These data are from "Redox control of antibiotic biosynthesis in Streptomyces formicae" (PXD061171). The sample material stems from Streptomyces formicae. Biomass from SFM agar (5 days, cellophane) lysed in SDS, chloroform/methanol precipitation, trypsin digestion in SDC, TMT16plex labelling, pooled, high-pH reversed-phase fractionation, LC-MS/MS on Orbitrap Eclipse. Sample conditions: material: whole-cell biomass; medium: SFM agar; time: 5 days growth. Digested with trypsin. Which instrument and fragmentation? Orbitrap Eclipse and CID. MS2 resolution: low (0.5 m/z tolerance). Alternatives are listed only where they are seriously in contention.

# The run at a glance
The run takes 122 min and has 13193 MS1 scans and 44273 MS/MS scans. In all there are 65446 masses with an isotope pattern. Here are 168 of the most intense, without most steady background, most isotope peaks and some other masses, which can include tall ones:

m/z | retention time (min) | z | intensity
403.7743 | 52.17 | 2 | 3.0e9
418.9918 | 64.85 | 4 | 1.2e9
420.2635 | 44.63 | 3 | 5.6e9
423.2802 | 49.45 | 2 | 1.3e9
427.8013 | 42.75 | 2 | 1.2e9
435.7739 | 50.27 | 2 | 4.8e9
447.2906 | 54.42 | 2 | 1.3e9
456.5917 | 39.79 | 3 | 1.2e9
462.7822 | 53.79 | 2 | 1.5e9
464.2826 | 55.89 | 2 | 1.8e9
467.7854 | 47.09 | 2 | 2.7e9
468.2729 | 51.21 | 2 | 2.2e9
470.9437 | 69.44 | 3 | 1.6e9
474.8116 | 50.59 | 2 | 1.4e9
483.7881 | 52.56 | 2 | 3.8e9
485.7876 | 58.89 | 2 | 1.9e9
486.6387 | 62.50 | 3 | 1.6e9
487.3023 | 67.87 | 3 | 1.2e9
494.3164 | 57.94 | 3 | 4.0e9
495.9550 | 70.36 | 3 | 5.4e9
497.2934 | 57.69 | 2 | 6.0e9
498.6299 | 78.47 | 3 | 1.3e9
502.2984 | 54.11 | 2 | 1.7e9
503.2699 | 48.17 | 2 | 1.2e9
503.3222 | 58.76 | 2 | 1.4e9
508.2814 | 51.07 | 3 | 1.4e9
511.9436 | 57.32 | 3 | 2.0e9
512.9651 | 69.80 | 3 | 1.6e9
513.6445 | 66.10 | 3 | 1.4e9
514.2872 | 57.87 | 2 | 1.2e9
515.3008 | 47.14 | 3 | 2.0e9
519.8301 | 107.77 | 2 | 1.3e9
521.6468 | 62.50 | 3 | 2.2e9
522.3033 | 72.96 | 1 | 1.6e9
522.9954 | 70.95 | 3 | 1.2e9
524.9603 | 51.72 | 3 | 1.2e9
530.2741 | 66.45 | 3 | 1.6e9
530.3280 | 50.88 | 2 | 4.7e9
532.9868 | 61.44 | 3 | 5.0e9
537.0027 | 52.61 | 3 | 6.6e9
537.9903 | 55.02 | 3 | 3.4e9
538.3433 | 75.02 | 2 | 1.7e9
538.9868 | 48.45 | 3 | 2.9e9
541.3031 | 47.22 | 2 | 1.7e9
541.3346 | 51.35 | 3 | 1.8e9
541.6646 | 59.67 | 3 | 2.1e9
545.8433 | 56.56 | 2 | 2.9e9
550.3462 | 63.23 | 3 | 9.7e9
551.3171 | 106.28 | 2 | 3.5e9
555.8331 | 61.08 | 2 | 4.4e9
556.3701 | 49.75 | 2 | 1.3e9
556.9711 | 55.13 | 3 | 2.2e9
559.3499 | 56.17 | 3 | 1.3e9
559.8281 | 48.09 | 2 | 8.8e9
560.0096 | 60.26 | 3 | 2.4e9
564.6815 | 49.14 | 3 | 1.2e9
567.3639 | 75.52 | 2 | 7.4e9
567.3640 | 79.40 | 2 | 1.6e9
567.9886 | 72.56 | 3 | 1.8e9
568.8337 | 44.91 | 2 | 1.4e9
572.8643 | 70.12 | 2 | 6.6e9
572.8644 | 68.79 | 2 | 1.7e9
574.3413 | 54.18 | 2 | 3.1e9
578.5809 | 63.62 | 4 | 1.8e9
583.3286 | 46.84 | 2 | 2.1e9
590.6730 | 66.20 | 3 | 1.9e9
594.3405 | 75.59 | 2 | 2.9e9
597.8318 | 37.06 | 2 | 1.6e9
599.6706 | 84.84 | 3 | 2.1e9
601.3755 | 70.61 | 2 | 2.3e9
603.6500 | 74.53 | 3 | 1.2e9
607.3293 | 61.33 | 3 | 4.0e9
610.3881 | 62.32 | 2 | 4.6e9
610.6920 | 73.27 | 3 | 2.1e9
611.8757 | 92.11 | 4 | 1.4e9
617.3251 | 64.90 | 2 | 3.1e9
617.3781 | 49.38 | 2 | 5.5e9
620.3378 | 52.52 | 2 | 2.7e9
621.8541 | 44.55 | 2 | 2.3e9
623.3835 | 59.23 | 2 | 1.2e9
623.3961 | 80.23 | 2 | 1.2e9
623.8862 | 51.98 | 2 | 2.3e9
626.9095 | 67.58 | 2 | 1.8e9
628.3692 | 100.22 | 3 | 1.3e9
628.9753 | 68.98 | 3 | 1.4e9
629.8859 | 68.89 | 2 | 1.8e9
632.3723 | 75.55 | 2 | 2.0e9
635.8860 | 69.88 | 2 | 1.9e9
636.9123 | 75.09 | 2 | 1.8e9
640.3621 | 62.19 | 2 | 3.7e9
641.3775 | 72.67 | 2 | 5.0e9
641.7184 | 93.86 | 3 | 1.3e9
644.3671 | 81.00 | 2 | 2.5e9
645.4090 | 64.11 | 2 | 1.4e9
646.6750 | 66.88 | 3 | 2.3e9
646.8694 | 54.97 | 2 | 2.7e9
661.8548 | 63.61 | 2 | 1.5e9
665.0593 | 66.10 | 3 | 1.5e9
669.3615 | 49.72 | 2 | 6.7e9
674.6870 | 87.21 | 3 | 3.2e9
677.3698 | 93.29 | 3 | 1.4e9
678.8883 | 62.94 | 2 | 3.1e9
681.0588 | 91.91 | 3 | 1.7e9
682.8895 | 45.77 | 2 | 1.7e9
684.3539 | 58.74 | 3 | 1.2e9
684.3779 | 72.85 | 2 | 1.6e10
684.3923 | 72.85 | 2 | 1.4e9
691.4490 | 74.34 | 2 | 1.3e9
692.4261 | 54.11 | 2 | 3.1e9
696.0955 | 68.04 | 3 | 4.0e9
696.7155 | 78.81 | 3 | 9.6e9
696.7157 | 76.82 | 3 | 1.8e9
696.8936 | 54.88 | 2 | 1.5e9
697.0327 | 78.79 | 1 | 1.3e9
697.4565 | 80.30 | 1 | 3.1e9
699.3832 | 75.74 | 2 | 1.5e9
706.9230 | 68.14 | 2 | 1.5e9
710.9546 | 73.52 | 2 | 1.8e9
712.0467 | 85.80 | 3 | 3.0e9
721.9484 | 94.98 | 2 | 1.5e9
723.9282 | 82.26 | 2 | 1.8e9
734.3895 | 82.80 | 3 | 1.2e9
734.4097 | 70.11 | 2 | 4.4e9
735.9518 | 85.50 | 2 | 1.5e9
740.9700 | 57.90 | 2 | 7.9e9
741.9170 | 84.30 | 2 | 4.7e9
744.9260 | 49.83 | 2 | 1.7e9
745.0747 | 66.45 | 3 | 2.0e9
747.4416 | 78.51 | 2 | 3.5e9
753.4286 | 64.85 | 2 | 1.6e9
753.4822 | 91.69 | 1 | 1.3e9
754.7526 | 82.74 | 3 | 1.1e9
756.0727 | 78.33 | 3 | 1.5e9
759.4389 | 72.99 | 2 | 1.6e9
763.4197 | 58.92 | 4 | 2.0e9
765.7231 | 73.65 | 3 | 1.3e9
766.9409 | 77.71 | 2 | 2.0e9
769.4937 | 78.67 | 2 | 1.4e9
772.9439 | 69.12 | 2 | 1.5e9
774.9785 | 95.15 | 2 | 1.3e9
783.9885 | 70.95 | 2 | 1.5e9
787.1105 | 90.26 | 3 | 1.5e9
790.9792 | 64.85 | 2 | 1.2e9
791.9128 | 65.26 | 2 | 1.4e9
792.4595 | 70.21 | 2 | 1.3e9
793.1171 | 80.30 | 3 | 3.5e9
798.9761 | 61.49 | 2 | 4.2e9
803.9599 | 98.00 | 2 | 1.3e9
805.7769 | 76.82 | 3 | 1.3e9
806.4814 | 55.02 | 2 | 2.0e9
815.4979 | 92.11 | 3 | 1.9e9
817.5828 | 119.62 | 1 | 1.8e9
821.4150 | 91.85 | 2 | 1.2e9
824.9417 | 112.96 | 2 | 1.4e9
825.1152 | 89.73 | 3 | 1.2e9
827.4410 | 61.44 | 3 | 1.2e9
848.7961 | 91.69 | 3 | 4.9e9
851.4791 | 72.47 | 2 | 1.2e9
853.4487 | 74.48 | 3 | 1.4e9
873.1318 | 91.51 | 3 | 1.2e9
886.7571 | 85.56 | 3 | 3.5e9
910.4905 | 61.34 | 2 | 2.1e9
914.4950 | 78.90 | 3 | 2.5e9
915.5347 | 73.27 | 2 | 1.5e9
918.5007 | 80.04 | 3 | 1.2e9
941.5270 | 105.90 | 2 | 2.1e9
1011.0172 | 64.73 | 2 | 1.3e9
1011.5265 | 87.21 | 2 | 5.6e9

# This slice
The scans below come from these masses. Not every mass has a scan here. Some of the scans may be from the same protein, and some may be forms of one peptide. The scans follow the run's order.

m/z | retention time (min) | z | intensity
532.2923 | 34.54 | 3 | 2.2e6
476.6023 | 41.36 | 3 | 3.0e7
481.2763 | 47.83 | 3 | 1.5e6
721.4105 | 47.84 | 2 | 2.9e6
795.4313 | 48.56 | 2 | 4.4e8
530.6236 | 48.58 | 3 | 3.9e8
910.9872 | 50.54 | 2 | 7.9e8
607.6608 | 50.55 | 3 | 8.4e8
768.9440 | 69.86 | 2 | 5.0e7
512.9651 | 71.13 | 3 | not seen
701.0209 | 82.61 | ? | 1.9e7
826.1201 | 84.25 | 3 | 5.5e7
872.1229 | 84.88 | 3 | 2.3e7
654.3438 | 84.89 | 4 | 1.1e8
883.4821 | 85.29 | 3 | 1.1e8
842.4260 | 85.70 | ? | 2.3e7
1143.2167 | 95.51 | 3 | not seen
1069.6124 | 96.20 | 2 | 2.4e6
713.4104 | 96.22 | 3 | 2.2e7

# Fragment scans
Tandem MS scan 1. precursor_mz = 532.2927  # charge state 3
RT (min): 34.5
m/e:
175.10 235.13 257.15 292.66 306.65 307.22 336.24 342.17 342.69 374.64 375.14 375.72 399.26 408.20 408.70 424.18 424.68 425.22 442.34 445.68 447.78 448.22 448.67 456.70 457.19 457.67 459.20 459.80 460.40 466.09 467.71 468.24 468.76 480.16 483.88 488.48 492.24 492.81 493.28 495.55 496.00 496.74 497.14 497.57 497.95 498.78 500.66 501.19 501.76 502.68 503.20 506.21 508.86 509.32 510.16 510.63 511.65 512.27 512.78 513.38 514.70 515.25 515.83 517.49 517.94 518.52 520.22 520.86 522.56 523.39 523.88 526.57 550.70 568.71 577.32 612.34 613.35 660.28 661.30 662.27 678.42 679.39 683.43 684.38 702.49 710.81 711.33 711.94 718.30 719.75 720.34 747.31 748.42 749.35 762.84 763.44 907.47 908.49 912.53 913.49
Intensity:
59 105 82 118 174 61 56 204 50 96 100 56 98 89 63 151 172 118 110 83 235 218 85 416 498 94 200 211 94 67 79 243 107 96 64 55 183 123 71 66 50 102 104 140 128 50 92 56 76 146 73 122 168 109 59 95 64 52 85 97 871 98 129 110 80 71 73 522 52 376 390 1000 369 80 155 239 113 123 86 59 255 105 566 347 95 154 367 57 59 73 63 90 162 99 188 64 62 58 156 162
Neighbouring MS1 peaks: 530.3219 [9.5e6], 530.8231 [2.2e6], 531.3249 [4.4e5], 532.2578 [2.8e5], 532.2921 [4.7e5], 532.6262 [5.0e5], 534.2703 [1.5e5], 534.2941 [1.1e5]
Sequence: [+304.2071]-HAVAPHTSISDR - 0.99
Protein: TolB protein (KY5_0227c, A0A291Q171)
Fragment matches:
ion	m/z
y1+	175.10
y6+	678.42
y7++	408.20
y8+	912.53
y8++	457.19
y9++	492.24
b1+	442.34
b2+	513.38
b2++	257.15
b3+	612.34
b4+	683.43
b6++	459.20
b11++	711.33
y5+ or y11++	577.32
precursor-H2O+++	526.57
b3+ iso1	613.35
y6+ iso1	679.39

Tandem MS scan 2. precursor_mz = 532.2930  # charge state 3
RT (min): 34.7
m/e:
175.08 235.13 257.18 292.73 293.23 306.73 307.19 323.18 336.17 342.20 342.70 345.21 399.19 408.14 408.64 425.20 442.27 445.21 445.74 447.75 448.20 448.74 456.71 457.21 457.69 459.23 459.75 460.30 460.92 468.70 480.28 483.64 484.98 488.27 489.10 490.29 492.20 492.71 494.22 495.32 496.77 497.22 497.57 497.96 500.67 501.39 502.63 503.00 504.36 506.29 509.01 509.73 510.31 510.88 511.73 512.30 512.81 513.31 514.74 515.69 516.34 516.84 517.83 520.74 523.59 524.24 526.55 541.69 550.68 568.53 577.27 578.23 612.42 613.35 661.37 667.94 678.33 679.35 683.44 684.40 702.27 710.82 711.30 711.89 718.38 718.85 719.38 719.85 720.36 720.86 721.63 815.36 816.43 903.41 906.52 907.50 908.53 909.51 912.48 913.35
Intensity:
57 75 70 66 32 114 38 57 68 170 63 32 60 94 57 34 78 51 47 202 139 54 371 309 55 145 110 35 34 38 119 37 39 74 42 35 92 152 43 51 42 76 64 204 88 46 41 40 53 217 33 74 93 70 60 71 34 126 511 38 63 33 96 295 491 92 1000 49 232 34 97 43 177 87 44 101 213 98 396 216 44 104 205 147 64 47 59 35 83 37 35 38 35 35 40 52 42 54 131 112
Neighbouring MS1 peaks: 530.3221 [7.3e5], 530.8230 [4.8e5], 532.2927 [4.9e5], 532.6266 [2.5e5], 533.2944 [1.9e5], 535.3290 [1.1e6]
Same precursor as scan 1 and at about the same time. The peaks in common include that scan's b4+, b6++, y1+, y6+, y7++, y8+, y8++ and y9++.
Sequence: [+304.2071]-HAVAPHTSISDR - 0.99
Protein: TolB protein (KY5_0227c, A0A291Q171)
Fragment matches:
ion	m/z
y1+	175.08
y5+	577.27
y6+	678.33
y7+	815.36
y7++	408.14
y8+	912.48
y8++	456.71
y9++	492.71
b1+	442.27
b2+	513.31
b3+	612.42
b4+	683.44
b4++	342.20
b6++	459.23
b11++	710.82
y8-H2O++	447.75
b2-H2O+	495.32
b3++ or b6+++	306.73
precursor-H2O+++	526.55
y5+ iso1	578.23
b3+ iso1	613.35
y6+ iso1	679.35
b4+ iso1	684.40

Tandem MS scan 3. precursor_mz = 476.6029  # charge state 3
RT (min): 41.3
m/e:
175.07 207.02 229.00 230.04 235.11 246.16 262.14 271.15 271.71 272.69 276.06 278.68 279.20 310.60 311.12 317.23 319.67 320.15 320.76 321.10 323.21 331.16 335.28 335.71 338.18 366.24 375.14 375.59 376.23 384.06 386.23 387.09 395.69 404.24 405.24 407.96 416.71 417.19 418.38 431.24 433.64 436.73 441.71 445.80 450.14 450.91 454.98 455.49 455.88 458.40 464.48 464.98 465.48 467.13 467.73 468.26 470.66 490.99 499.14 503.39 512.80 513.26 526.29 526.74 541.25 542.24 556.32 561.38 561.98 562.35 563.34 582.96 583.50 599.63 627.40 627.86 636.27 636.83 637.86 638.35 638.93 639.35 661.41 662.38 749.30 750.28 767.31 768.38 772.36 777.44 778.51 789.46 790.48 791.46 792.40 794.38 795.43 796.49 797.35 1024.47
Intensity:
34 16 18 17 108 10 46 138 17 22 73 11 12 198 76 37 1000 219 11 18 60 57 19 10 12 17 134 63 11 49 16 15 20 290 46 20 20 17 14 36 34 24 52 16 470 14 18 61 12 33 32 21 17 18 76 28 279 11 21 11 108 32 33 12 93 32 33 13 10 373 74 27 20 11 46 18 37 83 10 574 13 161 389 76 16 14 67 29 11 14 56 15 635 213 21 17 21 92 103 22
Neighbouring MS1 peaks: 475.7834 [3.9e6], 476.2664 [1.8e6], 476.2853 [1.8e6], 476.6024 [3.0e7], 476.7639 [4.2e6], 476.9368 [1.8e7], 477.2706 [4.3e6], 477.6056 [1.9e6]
Sequence: [+304.2071]-VSAVEPHSAAR - 0.99
Protein: TolB protein (KY5_0227c, A0A291Q171)
Fragment matches:
ion	m/z
y1+	175.07
y3+	317.23
y5+	541.25
y5++	271.15
y6+	638.35
y6++	319.67
y7+	767.31
y8++	433.64
y10+	1024.47
b3+	562.35
b4+	661.41
b5+	790.48
b5++	395.69
b8++	556.32
b10++	627.40
y6-H2O++	310.60
y7-H2O++	375.14
y4+ or b1+	404.24
y10++ or b7++	512.80
precursor-H2O+++	470.66
y5+ iso1	542.24
b3+ iso1	563.34
b4+ iso1	662.38
y7+ iso1	768.38
b5+ iso1	791.46

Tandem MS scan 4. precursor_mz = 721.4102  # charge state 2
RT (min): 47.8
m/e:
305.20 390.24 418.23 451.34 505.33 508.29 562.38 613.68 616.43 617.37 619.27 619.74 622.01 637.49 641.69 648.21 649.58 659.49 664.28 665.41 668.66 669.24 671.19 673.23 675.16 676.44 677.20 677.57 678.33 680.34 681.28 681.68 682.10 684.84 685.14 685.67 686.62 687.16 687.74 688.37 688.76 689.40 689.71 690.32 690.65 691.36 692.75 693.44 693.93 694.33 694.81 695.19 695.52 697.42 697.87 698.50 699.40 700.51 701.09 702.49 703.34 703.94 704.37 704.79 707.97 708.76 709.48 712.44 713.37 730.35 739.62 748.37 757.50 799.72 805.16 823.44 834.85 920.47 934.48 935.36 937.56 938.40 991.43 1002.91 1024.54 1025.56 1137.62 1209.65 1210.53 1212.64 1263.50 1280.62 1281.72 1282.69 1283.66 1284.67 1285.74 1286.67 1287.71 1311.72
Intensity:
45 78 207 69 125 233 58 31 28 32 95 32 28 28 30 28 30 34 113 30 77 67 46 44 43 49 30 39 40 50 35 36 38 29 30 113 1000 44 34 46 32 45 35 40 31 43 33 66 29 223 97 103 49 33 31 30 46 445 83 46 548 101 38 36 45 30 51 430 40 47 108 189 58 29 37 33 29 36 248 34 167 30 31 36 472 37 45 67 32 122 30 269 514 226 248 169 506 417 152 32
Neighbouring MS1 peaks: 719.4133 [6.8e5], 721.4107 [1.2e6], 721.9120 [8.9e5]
Sequence: [+304.2071]-LSGGEGEGK[+304.2071] - 0.99
Protein: TolB protein (KY5_0227c, A0A291Q171)
Fragment matches:
ion	m/z
y1+	451.34
y2+	508.29
y3+	637.49
y4+	694.33
y5+	823.44
y7+	937.56
y8+	1024.54
b1+	418.23
b2+	505.33
b3+	562.38
b4+	619.27
b5+	748.37
b7+	934.48
b8+	991.43
y4-H2O+	676.44
y7-NH3+	920.47
b5-H2O+	730.35
a1+	390.24
precursor-H2O++	712.44
b7+ iso1	935.36
y7+ iso1	938.40
y8+ iso1	1025.56

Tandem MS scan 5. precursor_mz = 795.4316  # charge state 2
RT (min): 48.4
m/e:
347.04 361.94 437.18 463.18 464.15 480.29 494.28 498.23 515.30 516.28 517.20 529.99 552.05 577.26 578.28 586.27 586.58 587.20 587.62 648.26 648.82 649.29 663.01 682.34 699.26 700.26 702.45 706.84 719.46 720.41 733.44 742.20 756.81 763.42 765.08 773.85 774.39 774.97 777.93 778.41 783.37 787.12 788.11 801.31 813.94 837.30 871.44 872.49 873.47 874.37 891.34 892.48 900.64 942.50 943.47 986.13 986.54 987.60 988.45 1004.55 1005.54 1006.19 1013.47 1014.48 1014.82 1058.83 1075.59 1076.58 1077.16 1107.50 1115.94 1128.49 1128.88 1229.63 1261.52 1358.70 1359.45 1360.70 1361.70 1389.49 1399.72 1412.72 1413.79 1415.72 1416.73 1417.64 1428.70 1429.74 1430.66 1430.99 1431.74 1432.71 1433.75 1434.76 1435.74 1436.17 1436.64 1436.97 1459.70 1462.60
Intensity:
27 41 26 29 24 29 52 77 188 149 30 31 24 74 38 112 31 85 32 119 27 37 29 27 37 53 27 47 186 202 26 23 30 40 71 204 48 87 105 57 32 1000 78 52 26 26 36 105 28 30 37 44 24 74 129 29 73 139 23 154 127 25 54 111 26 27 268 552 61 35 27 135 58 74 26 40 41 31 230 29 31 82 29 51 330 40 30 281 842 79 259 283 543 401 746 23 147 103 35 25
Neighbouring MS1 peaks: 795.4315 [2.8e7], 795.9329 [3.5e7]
Sequence: [+304.2071]-GTNAAATLAPAGDR - 0.99
Protein: TolB protein (KY5_0227c, A0A291Q171)
Fragment matches:
ion	m/z
y5+	515.30
y6+	586.27
y7+	699.26
y9+	871.44
y10+	942.50
y11+	1013.47
b2+	463.18
b3+	577.26
b4+	648.26
b5+	719.46
b8+	1004.55
b9+	1075.59
b13+	1415.72
y7-NH3+	682.34
y8-NH3+	783.37
b5-NH3+	702.45
b7-NH3+	874.37
b8-H2O+	986.54
b8-NH3+	987.60
b3+ iso1	578.28
b8-NH3+ iso1	988.45

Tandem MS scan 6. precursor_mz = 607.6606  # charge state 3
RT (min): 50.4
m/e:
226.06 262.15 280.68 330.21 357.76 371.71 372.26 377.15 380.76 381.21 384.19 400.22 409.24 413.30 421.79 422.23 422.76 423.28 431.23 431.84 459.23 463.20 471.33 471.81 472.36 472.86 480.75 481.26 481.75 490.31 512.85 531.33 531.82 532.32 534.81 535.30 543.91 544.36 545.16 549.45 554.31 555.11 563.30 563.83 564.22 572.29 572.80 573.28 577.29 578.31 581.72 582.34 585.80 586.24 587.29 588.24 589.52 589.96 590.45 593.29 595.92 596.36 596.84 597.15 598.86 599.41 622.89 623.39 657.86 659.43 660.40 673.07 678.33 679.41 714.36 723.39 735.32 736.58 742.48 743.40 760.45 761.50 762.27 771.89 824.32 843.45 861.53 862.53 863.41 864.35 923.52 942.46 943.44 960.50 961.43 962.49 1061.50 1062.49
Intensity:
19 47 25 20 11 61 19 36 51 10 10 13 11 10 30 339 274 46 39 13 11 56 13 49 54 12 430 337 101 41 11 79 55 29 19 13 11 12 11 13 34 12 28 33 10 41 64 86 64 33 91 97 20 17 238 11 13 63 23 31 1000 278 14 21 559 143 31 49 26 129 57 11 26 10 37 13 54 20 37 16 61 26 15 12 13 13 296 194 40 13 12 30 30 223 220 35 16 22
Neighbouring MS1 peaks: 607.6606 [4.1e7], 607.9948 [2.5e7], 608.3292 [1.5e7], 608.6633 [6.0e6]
Sequence: [+304.2071]-GTPVTTPQGTSLDSR - 0.99
Protein: TolB protein (KY5_0227c, A0A291Q171)
Fragment matches:
ion	m/z
y2+	262.15
y3+	377.15
y4+	490.31
y5+	577.29
y6+	678.33
y7+	735.32
y9+	960.50
y9++	480.75
y10++	531.33
y11++	581.72
b4+	659.43
b5+	760.45
b6+	861.53
y9-H2O+	942.46
b5-H2O+	742.48
y11-NH3++ or y11-H2O++	573.28
y5+ iso1	578.31
y6+ iso1	679.41
b5-H2O+ iso1	743.40
b5+ iso1	761.50
b6+ iso1	862.53

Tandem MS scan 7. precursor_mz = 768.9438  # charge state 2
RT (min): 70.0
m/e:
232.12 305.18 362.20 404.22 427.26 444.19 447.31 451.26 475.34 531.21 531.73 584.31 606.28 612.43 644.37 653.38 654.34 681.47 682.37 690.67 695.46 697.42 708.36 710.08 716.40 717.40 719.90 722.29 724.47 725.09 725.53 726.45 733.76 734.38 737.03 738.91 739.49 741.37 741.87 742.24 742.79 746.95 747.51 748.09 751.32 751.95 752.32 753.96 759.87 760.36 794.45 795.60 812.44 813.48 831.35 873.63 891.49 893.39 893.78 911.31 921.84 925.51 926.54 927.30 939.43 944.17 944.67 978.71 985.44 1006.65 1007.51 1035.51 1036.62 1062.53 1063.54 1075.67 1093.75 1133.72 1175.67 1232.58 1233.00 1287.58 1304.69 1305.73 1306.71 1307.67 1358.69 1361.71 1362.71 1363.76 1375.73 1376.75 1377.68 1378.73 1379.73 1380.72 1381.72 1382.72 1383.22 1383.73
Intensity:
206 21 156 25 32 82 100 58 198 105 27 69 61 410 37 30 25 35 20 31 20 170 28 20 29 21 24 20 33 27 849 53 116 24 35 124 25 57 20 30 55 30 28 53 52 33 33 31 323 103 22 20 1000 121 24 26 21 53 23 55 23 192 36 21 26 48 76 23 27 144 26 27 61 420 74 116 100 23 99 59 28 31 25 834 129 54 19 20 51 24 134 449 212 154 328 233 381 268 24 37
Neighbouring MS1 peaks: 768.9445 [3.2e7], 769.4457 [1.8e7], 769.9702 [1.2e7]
Sequence: [+304.2071]-GIHLPALSPDGR - 0.99
Protein: TolB protein (KY5_0227c, A0A291Q171)
Fragment matches:
ion	m/z
y2+	232.12
y4+	444.19
y5+	531.21
y6+	644.37
y8+	812.44
y9+	925.51
y10+	1062.53
y11+	1175.67
b1+	362.20
b2+	475.34
b3+	612.43
b4+	725.53
b7+	1006.65
b8+	1093.75
b10+	1305.73
b11+	1362.71
y4-NH3+	427.26
b8-H2O+	1075.67
a2+	447.31
a3+	584.31
a4+ or y7-H2O+	697.42
precursor-H2O++	759.87
b4+ iso1	726.45
y8+ iso1	813.48
y9+ iso1	926.54
b7+ iso1	1007.51
y10+ iso1	1063.54
b10+ iso1	1306.71
b11+ iso1	1363.76

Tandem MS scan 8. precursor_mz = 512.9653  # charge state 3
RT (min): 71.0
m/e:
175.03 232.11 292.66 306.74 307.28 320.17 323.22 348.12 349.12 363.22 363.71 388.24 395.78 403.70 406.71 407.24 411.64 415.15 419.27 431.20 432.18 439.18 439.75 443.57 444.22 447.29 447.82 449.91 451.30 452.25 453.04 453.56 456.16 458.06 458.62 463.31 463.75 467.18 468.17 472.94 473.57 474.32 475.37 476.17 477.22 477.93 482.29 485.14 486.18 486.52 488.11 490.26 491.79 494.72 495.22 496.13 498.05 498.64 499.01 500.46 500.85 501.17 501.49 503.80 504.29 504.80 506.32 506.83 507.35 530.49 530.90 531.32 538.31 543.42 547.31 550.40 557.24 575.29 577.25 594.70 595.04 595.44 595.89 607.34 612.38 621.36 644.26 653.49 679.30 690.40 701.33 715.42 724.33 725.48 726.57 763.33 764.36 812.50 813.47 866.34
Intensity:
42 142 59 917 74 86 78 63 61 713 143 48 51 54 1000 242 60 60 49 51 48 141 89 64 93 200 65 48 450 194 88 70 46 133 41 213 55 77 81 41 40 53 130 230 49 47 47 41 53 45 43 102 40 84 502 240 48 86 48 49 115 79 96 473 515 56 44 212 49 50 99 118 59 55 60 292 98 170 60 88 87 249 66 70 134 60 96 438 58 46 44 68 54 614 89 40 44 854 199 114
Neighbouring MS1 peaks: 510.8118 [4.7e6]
The same neutral mass as scan 7, at another charge. Shared peaks include scan 7's b2+, b3+, b4+, y2+, y4+, y5+, y6+ and y8+.
Sequence: [+304.2071]-GIHLPALSPDGR - 0.99
Protein: TolB protein (KY5_0227c, A0A291Q171)
Fragment matches:
ion	m/z
y1+	175.03
y2+	232.11
y4+	444.22
y5+	531.32
y6+	644.26
y7+	715.42
y8+	812.50
y8++	406.71
y9++	463.31
b2+	475.37
b3+	612.38
b3++	306.74
b4+	725.48
b4++	363.22
b7++	504.29
b10++	653.49
b6++ or a2+	447.29
b4+ iso1	726.57
y8+ iso1	813.47

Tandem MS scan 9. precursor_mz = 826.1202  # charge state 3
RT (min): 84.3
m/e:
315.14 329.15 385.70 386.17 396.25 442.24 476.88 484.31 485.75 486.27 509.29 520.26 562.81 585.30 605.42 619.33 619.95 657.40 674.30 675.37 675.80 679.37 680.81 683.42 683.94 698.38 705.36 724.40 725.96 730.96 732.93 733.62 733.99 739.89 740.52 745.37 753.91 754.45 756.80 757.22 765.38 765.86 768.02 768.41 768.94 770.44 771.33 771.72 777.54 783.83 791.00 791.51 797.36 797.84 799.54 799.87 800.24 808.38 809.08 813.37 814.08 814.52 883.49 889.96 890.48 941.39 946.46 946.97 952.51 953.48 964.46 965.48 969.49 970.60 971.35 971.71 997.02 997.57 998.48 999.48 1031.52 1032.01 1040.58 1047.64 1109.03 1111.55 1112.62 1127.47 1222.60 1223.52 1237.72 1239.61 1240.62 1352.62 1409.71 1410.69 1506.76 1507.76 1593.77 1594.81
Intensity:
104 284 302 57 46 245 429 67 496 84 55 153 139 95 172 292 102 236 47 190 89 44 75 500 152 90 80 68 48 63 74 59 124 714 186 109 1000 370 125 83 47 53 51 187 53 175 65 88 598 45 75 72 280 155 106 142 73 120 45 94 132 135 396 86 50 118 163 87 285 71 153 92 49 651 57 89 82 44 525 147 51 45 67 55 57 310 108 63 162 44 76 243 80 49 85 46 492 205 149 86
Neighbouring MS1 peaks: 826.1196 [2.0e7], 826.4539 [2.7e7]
Sequence: [+304.2071]-TGGHLLSPGIQLGQDLTSHLQ - 0.99
Protein: TolB protein (KY5_0227c, A0A291Q171)
Fragment matches:
ion	m/z
y4+	484.31
y5+	585.30
y6+	698.38
y7+	813.37
y8+	941.39
y9+	998.48
y10+	1111.55
y11+	1239.61
y12+	1352.62
y13+	1409.71
y13++	705.36
y14+	1506.76
y14++	753.91
y15+	1593.77
y15++	797.36
b3+	520.26
b4+	657.40
b4++	329.15
b5+	770.44
b5++	385.70
b6+	883.49
b6++	442.24
b7+	970.60
b7++	485.75
b9++	562.81
b10+	1237.72
b10++	619.33
b11++	683.42
b12++	739.89
b13++	768.41
b15++	889.96
b16++	946.46
b17++	997.02
b18++	1040.58
b19++	1109.03
b20+++	777.54
y11-NH3+	1222.60
b7-H2O+	952.51
b12-H2O++	730.96
b18-H2O++	1031.52
b5+ iso1	771.33
b7-H2O+ iso1	953.48
y9+ iso1	999.48
y10+ iso1	1112.62
y11-NH3+ iso1	1223.52
y11+ iso1	1240.62
y13+ iso1	1410.69
y14+ iso1	1507.76
y15+ iso1	1594.81

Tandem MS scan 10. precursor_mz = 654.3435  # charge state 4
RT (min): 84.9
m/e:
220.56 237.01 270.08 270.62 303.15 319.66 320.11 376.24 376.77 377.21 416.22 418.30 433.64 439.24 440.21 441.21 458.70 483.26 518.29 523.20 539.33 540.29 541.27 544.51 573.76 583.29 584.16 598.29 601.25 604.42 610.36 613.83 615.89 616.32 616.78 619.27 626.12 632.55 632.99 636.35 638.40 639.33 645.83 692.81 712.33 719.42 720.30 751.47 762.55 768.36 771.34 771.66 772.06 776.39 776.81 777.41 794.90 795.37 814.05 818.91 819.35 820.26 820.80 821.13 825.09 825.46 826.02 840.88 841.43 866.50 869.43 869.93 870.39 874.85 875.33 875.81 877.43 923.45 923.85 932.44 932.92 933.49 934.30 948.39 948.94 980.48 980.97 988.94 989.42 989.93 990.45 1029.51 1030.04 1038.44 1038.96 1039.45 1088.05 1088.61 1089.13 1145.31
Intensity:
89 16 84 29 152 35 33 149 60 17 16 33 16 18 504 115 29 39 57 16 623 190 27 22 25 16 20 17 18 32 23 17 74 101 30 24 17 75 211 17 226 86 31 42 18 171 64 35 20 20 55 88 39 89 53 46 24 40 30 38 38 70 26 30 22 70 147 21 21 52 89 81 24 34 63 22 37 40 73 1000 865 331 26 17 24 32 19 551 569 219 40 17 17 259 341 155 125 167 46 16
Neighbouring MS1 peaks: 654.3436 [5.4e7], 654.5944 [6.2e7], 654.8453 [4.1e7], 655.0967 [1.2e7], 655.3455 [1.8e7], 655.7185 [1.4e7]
Sequence: [+304.2071]-LWDGTGETVRDDVDIVVHAGR - 0.99
Protein: TolB protein (KY5_0227c, A0A291Q171)
Fragment matches:
ion	m/z
y3+	303.15
y4+	440.21
y4++	220.56
y5+	539.33
y5++	270.08
y6+	638.40
y7+	751.47
y7++	376.24
y8+	866.50
y16++	869.43
y18+++	632.99
b1+	418.30
b2+	604.42
b3+	719.42
b5+	877.43
b12++	825.46
b14++	932.44
b15++	989.42
b16++	1038.96
b17++	1088.05
b18+++	771.66
b4+ or y14++	776.39
y4+ iso1	441.21
y5+ iso1	540.29
y6+ iso1	639.33
b3+ iso1	720.30

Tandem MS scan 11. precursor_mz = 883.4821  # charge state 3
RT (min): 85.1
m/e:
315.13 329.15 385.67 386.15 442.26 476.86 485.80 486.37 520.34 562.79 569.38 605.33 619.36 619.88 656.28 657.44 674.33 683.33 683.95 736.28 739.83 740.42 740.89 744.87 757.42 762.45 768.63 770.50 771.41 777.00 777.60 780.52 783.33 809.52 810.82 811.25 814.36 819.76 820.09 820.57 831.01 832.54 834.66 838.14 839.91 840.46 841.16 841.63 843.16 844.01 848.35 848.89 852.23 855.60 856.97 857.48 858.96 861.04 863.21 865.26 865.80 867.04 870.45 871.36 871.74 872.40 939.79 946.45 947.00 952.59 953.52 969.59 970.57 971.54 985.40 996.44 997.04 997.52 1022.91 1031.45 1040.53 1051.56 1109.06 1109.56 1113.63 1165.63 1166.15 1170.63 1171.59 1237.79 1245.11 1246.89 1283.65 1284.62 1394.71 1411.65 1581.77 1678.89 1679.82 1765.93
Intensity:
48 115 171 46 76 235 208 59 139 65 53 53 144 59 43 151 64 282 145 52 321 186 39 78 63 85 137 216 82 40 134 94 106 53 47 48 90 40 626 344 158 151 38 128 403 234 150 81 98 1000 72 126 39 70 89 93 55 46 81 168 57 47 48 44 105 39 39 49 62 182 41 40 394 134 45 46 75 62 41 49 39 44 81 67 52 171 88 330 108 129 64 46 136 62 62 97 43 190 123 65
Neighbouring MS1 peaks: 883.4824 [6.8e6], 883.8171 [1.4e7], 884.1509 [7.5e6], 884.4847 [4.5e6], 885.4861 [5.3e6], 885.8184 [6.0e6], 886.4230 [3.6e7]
Compared with scan 9, the neutral mass is about 172.09 Da heavier. The peaks in common include that scan's b7++, b10+, b10++, b11++, b13++, b18++, b19++ and b20+++. Moved by the same mass: that scan's y4+ to 656.28 (y6+ here), y5+ to 757.42 (y7+ here), y6+ to 870.45 (y8+ here), y7+ to 985.40 (y9+ here), y8+ to 1113.63 (y10+ here).
Sequence: [+304.2071]-TGGHLLSPGIQLGQDLTSHLQAT - 0.99
Protein: TolB protein (KY5_0227c, A0A291Q171)
Fragment matches:
ion	m/z
y5+	569.38
y6+	656.28
y7+	757.42
y8+	870.45
y9+	985.40
y10+	1113.63
y11+	1170.63
y12+	1283.65
y13+	1411.65
y15+	1581.77
y16+	1678.89
y16++	839.91
y17+	1765.93
b3+	520.34
b4+	657.44
b5+	770.50
b5++	385.67
b6++	442.26
b7+	970.57
b7++	485.80
b10+	1237.79
b10++	619.36
b11++	683.33
b13++	768.63
b14++	832.54
b18++	1040.53
b19++	1109.06
b20++	1165.63
b20+++	777.60
b21+++	820.09
b22+++	844.01
y13-NH3+	1394.71
y16-H2O++	831.01
b7-H2O+	952.59
a6+	855.60
b4++ or y6++	329.15
b12++ or b19+++	739.83
b5+ iso1	771.41
b7-H2O+ iso1	953.52
b7+ iso1	971.54
y11+ iso1	1171.59
y12+ iso1	1284.62
y16+ iso1	1679.82

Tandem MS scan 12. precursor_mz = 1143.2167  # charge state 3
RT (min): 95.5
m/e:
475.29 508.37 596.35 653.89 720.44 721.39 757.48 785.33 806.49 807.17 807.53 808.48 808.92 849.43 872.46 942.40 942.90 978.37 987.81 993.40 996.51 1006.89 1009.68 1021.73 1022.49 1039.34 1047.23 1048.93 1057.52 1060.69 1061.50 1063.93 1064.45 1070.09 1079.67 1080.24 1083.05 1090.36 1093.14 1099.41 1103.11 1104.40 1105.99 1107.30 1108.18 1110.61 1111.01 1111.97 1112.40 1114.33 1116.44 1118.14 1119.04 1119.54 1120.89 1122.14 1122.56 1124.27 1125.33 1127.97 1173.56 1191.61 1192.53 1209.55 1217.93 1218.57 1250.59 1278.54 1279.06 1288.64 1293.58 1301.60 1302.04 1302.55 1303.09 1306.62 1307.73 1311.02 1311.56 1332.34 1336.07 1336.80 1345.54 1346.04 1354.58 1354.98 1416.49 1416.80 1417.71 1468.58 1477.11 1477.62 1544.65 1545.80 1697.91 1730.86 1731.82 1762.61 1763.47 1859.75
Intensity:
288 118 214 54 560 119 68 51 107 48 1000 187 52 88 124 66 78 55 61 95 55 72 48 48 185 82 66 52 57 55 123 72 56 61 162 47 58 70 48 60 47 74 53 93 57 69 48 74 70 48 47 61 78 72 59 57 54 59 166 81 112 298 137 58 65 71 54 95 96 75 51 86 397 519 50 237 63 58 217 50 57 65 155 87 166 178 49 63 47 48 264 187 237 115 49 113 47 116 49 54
Sequence: [+304.2071]-GLPGQDGPFQDGAWEDFDPTWSPDGK[+304.2071] - 0.99
Protein: TolB protein (KY5_0227c, A0A291Q171)
Fragment matches:
ion	m/z
y2+	508.37
y4+	720.44
y5+	807.53
y6+	993.40
y8+	1191.61
y8++	596.35
y9+	1306.62
y9++	653.89
y12+	1697.91
y12++	849.43
y13++	942.40
y16++	1063.93
y17++	1127.97
y20++	1279.06
y21++	1336.07
y24++	1477.11
b2+	475.29
b5+	757.48
b6+	872.46
b9+	1173.56
b10+	1301.60
b11+	1416.80
b13+	1544.65
b14+	1730.86
b17++	1061.50
b21++	1311.56
b22++	1354.98
y9-H2O+	1288.64
b21-H2O++	1302.55
b22-H2O++	1345.54
y4+ iso1	721.39
y5+ iso1	808.48
y8+ iso1	1192.53
y9+ iso1	1307.73
b11+ iso1	1417.71
b13+ iso1	1545.80
b14+ iso1	1731.82

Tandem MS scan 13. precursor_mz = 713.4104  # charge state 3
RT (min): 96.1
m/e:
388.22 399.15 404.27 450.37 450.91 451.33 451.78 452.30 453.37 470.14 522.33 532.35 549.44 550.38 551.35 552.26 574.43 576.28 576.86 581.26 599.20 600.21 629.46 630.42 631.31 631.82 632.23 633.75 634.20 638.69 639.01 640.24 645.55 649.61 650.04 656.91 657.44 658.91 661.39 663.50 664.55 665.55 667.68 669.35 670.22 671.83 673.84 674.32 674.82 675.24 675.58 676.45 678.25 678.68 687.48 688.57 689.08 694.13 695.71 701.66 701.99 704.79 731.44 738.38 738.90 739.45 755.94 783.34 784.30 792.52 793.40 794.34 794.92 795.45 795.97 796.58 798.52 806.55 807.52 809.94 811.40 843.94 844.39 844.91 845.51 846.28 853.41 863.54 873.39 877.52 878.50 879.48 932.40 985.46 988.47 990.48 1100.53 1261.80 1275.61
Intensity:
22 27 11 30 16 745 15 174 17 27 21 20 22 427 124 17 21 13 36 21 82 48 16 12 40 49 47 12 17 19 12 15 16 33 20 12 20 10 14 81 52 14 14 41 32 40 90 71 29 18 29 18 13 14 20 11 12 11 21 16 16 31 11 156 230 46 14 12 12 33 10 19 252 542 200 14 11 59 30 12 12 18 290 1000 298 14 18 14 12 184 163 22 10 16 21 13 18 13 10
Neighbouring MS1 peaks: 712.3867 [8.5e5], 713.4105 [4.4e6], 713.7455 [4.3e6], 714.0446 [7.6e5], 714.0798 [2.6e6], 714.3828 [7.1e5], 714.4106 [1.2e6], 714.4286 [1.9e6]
Sequence: [+304.2071]-VTAVMAPWDAELVK[+304.2071] - 0.99
Protein: TolB protein (KY5_0227c, A0A291Q171)
Fragment matches:
ion	m/z
y1+	451.33
y2+	550.38
y3+	663.50
y4+	792.52
y8++	631.31
b4+	675.58
b5+	806.55
b6+	877.52
b10++	673.84
b11++	738.38
b12++	794.92
b13++	844.91
y5-H2O+	845.51
y2+ iso1	551.35
y4+ iso1	793.40
b5+ iso1	807.52

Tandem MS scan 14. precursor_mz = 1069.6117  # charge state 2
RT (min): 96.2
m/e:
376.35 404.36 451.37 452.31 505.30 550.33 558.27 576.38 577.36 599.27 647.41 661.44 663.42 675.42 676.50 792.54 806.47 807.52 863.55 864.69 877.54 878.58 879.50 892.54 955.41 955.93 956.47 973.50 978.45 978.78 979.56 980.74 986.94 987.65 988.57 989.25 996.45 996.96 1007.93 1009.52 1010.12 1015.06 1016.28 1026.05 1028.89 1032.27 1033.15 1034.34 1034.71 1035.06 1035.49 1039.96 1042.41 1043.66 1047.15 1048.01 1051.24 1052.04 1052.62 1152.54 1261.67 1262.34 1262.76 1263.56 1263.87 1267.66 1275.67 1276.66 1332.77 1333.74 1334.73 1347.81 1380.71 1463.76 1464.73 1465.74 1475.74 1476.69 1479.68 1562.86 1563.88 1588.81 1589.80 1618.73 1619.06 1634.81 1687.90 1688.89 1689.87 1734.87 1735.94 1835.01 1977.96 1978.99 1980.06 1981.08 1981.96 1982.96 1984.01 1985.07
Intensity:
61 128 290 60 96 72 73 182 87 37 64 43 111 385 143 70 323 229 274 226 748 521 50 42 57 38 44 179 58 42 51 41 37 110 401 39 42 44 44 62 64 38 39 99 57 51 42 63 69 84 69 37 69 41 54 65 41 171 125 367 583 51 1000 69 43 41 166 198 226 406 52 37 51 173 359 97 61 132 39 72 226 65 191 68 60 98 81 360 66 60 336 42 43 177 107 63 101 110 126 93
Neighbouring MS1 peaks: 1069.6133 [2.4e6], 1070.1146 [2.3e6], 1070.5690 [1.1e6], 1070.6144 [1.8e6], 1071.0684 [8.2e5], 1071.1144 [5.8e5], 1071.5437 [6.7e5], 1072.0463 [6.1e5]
Same neutral mass as scan 13, in a different charge state and at about the same time. The peaks in common include scan 13's b4+, b5+, b6+, y1+, y2+, y3+ and y4+.
Sequence: [+304.2071]-VTAVMAPWDAELVK[+304.2071] - 0.99
Protein: TolB protein (KY5_0227c, A0A291Q171)
Fragment matches:
ion	m/z
y1+	451.37
y2+	550.33
y3+	663.42
y4+	792.54
y5+	863.55
y6+	978.45
y8+	1261.67
y9+	1332.77
y10+	1463.76
y11+	1562.86
y13+	1734.87
b1+	404.36
b2+	505.30
b3+	576.38
b4+	675.42
b5+	806.47
b6+	877.54
b9+	1275.67
b11+	1475.74
b12+	1588.81
b13+	1687.90
b3-H2O+	558.27
a1+	376.35
a4+	647.41
y1+ iso1	452.31
b3+ iso1	577.36
b4+ iso1	676.50
b6+ iso1	878.58

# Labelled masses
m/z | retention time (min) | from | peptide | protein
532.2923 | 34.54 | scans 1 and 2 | [+304.2071]-HAVAPHTSISDR | TolB protein (A0A291Q171)
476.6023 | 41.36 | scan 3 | [+304.2071]-VSAVEPHSAAR | TolB protein (A0A291Q171)
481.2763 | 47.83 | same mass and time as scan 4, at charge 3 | [+304.2071]-LSGGEGEGK[+304.2071] | TolB protein (A0A291Q171)
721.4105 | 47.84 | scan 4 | [+304.2071]-LSGGEGEGK[+304.2071] | TolB protein (A0A291Q171)
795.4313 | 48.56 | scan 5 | [+304.2071]-GTNAAATLAPAGDR | TolB protein (A0A291Q171)
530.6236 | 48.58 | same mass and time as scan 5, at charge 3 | [+304.2071]-GTNAAATLAPAGDR | TolB protein (A0A291Q171)
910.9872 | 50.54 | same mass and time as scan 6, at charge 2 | [+304.2071]-GTPVTTPQGTSLDSR | TolB protein (A0A291Q171)
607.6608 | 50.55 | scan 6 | [+304.2071]-GTPVTTPQGTSLDSR | TolB protein (A0A291Q171)
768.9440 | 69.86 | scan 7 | [+304.2071]-GIHLPALSPDGR | TolB protein (A0A291Q171)
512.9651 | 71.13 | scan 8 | [+304.2071]-GIHLPALSPDGR | TolB protein (A0A291Q171)
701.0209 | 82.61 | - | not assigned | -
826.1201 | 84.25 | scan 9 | [+304.2071]-TGGHLLSPGIQLGQDLTSHLQ | TolB protein (A0A291Q171)
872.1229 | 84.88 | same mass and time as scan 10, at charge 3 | [+304.2071]-LWDGTGETVRDDVDIVVHAGR | TolB protein (A0A291Q171)
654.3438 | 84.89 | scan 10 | [+304.2071]-LWDGTGETVRDDVDIVVHAGR | TolB protein (A0A291Q171)
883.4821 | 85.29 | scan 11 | [+304.2071]-TGGHLLSPGIQLGQDLTSHLQAT | TolB protein (A0A291Q171)
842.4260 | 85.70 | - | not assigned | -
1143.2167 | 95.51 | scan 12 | [+304.2071]-GLPGQDGPFQDGAWEDFDPTWSPDGK[+304.2071] | TolB protein (A0A291Q171)
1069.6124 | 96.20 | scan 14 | [+304.2071]-VTAVMAPWDAELVK[+304.2071] | TolB protein (A0A291Q171)
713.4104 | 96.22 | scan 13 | [+304.2071]-VTAVMAPWDAELVK[+304.2071] | TolB protein (A0A291Q171)

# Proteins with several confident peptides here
- Scans 1, 2, 3, 4, 5, 6, 7, 8, 9, 10, 11, 12, 13 and 14: 11 peptides of TolB protein (KY5_0227c, A0A291Q171). These scans cover residues 53-66, 184-209, 216-230, 260-268, 367-378, 541-552, 651-682, 823-845 and 900-913 of its 1080 residues.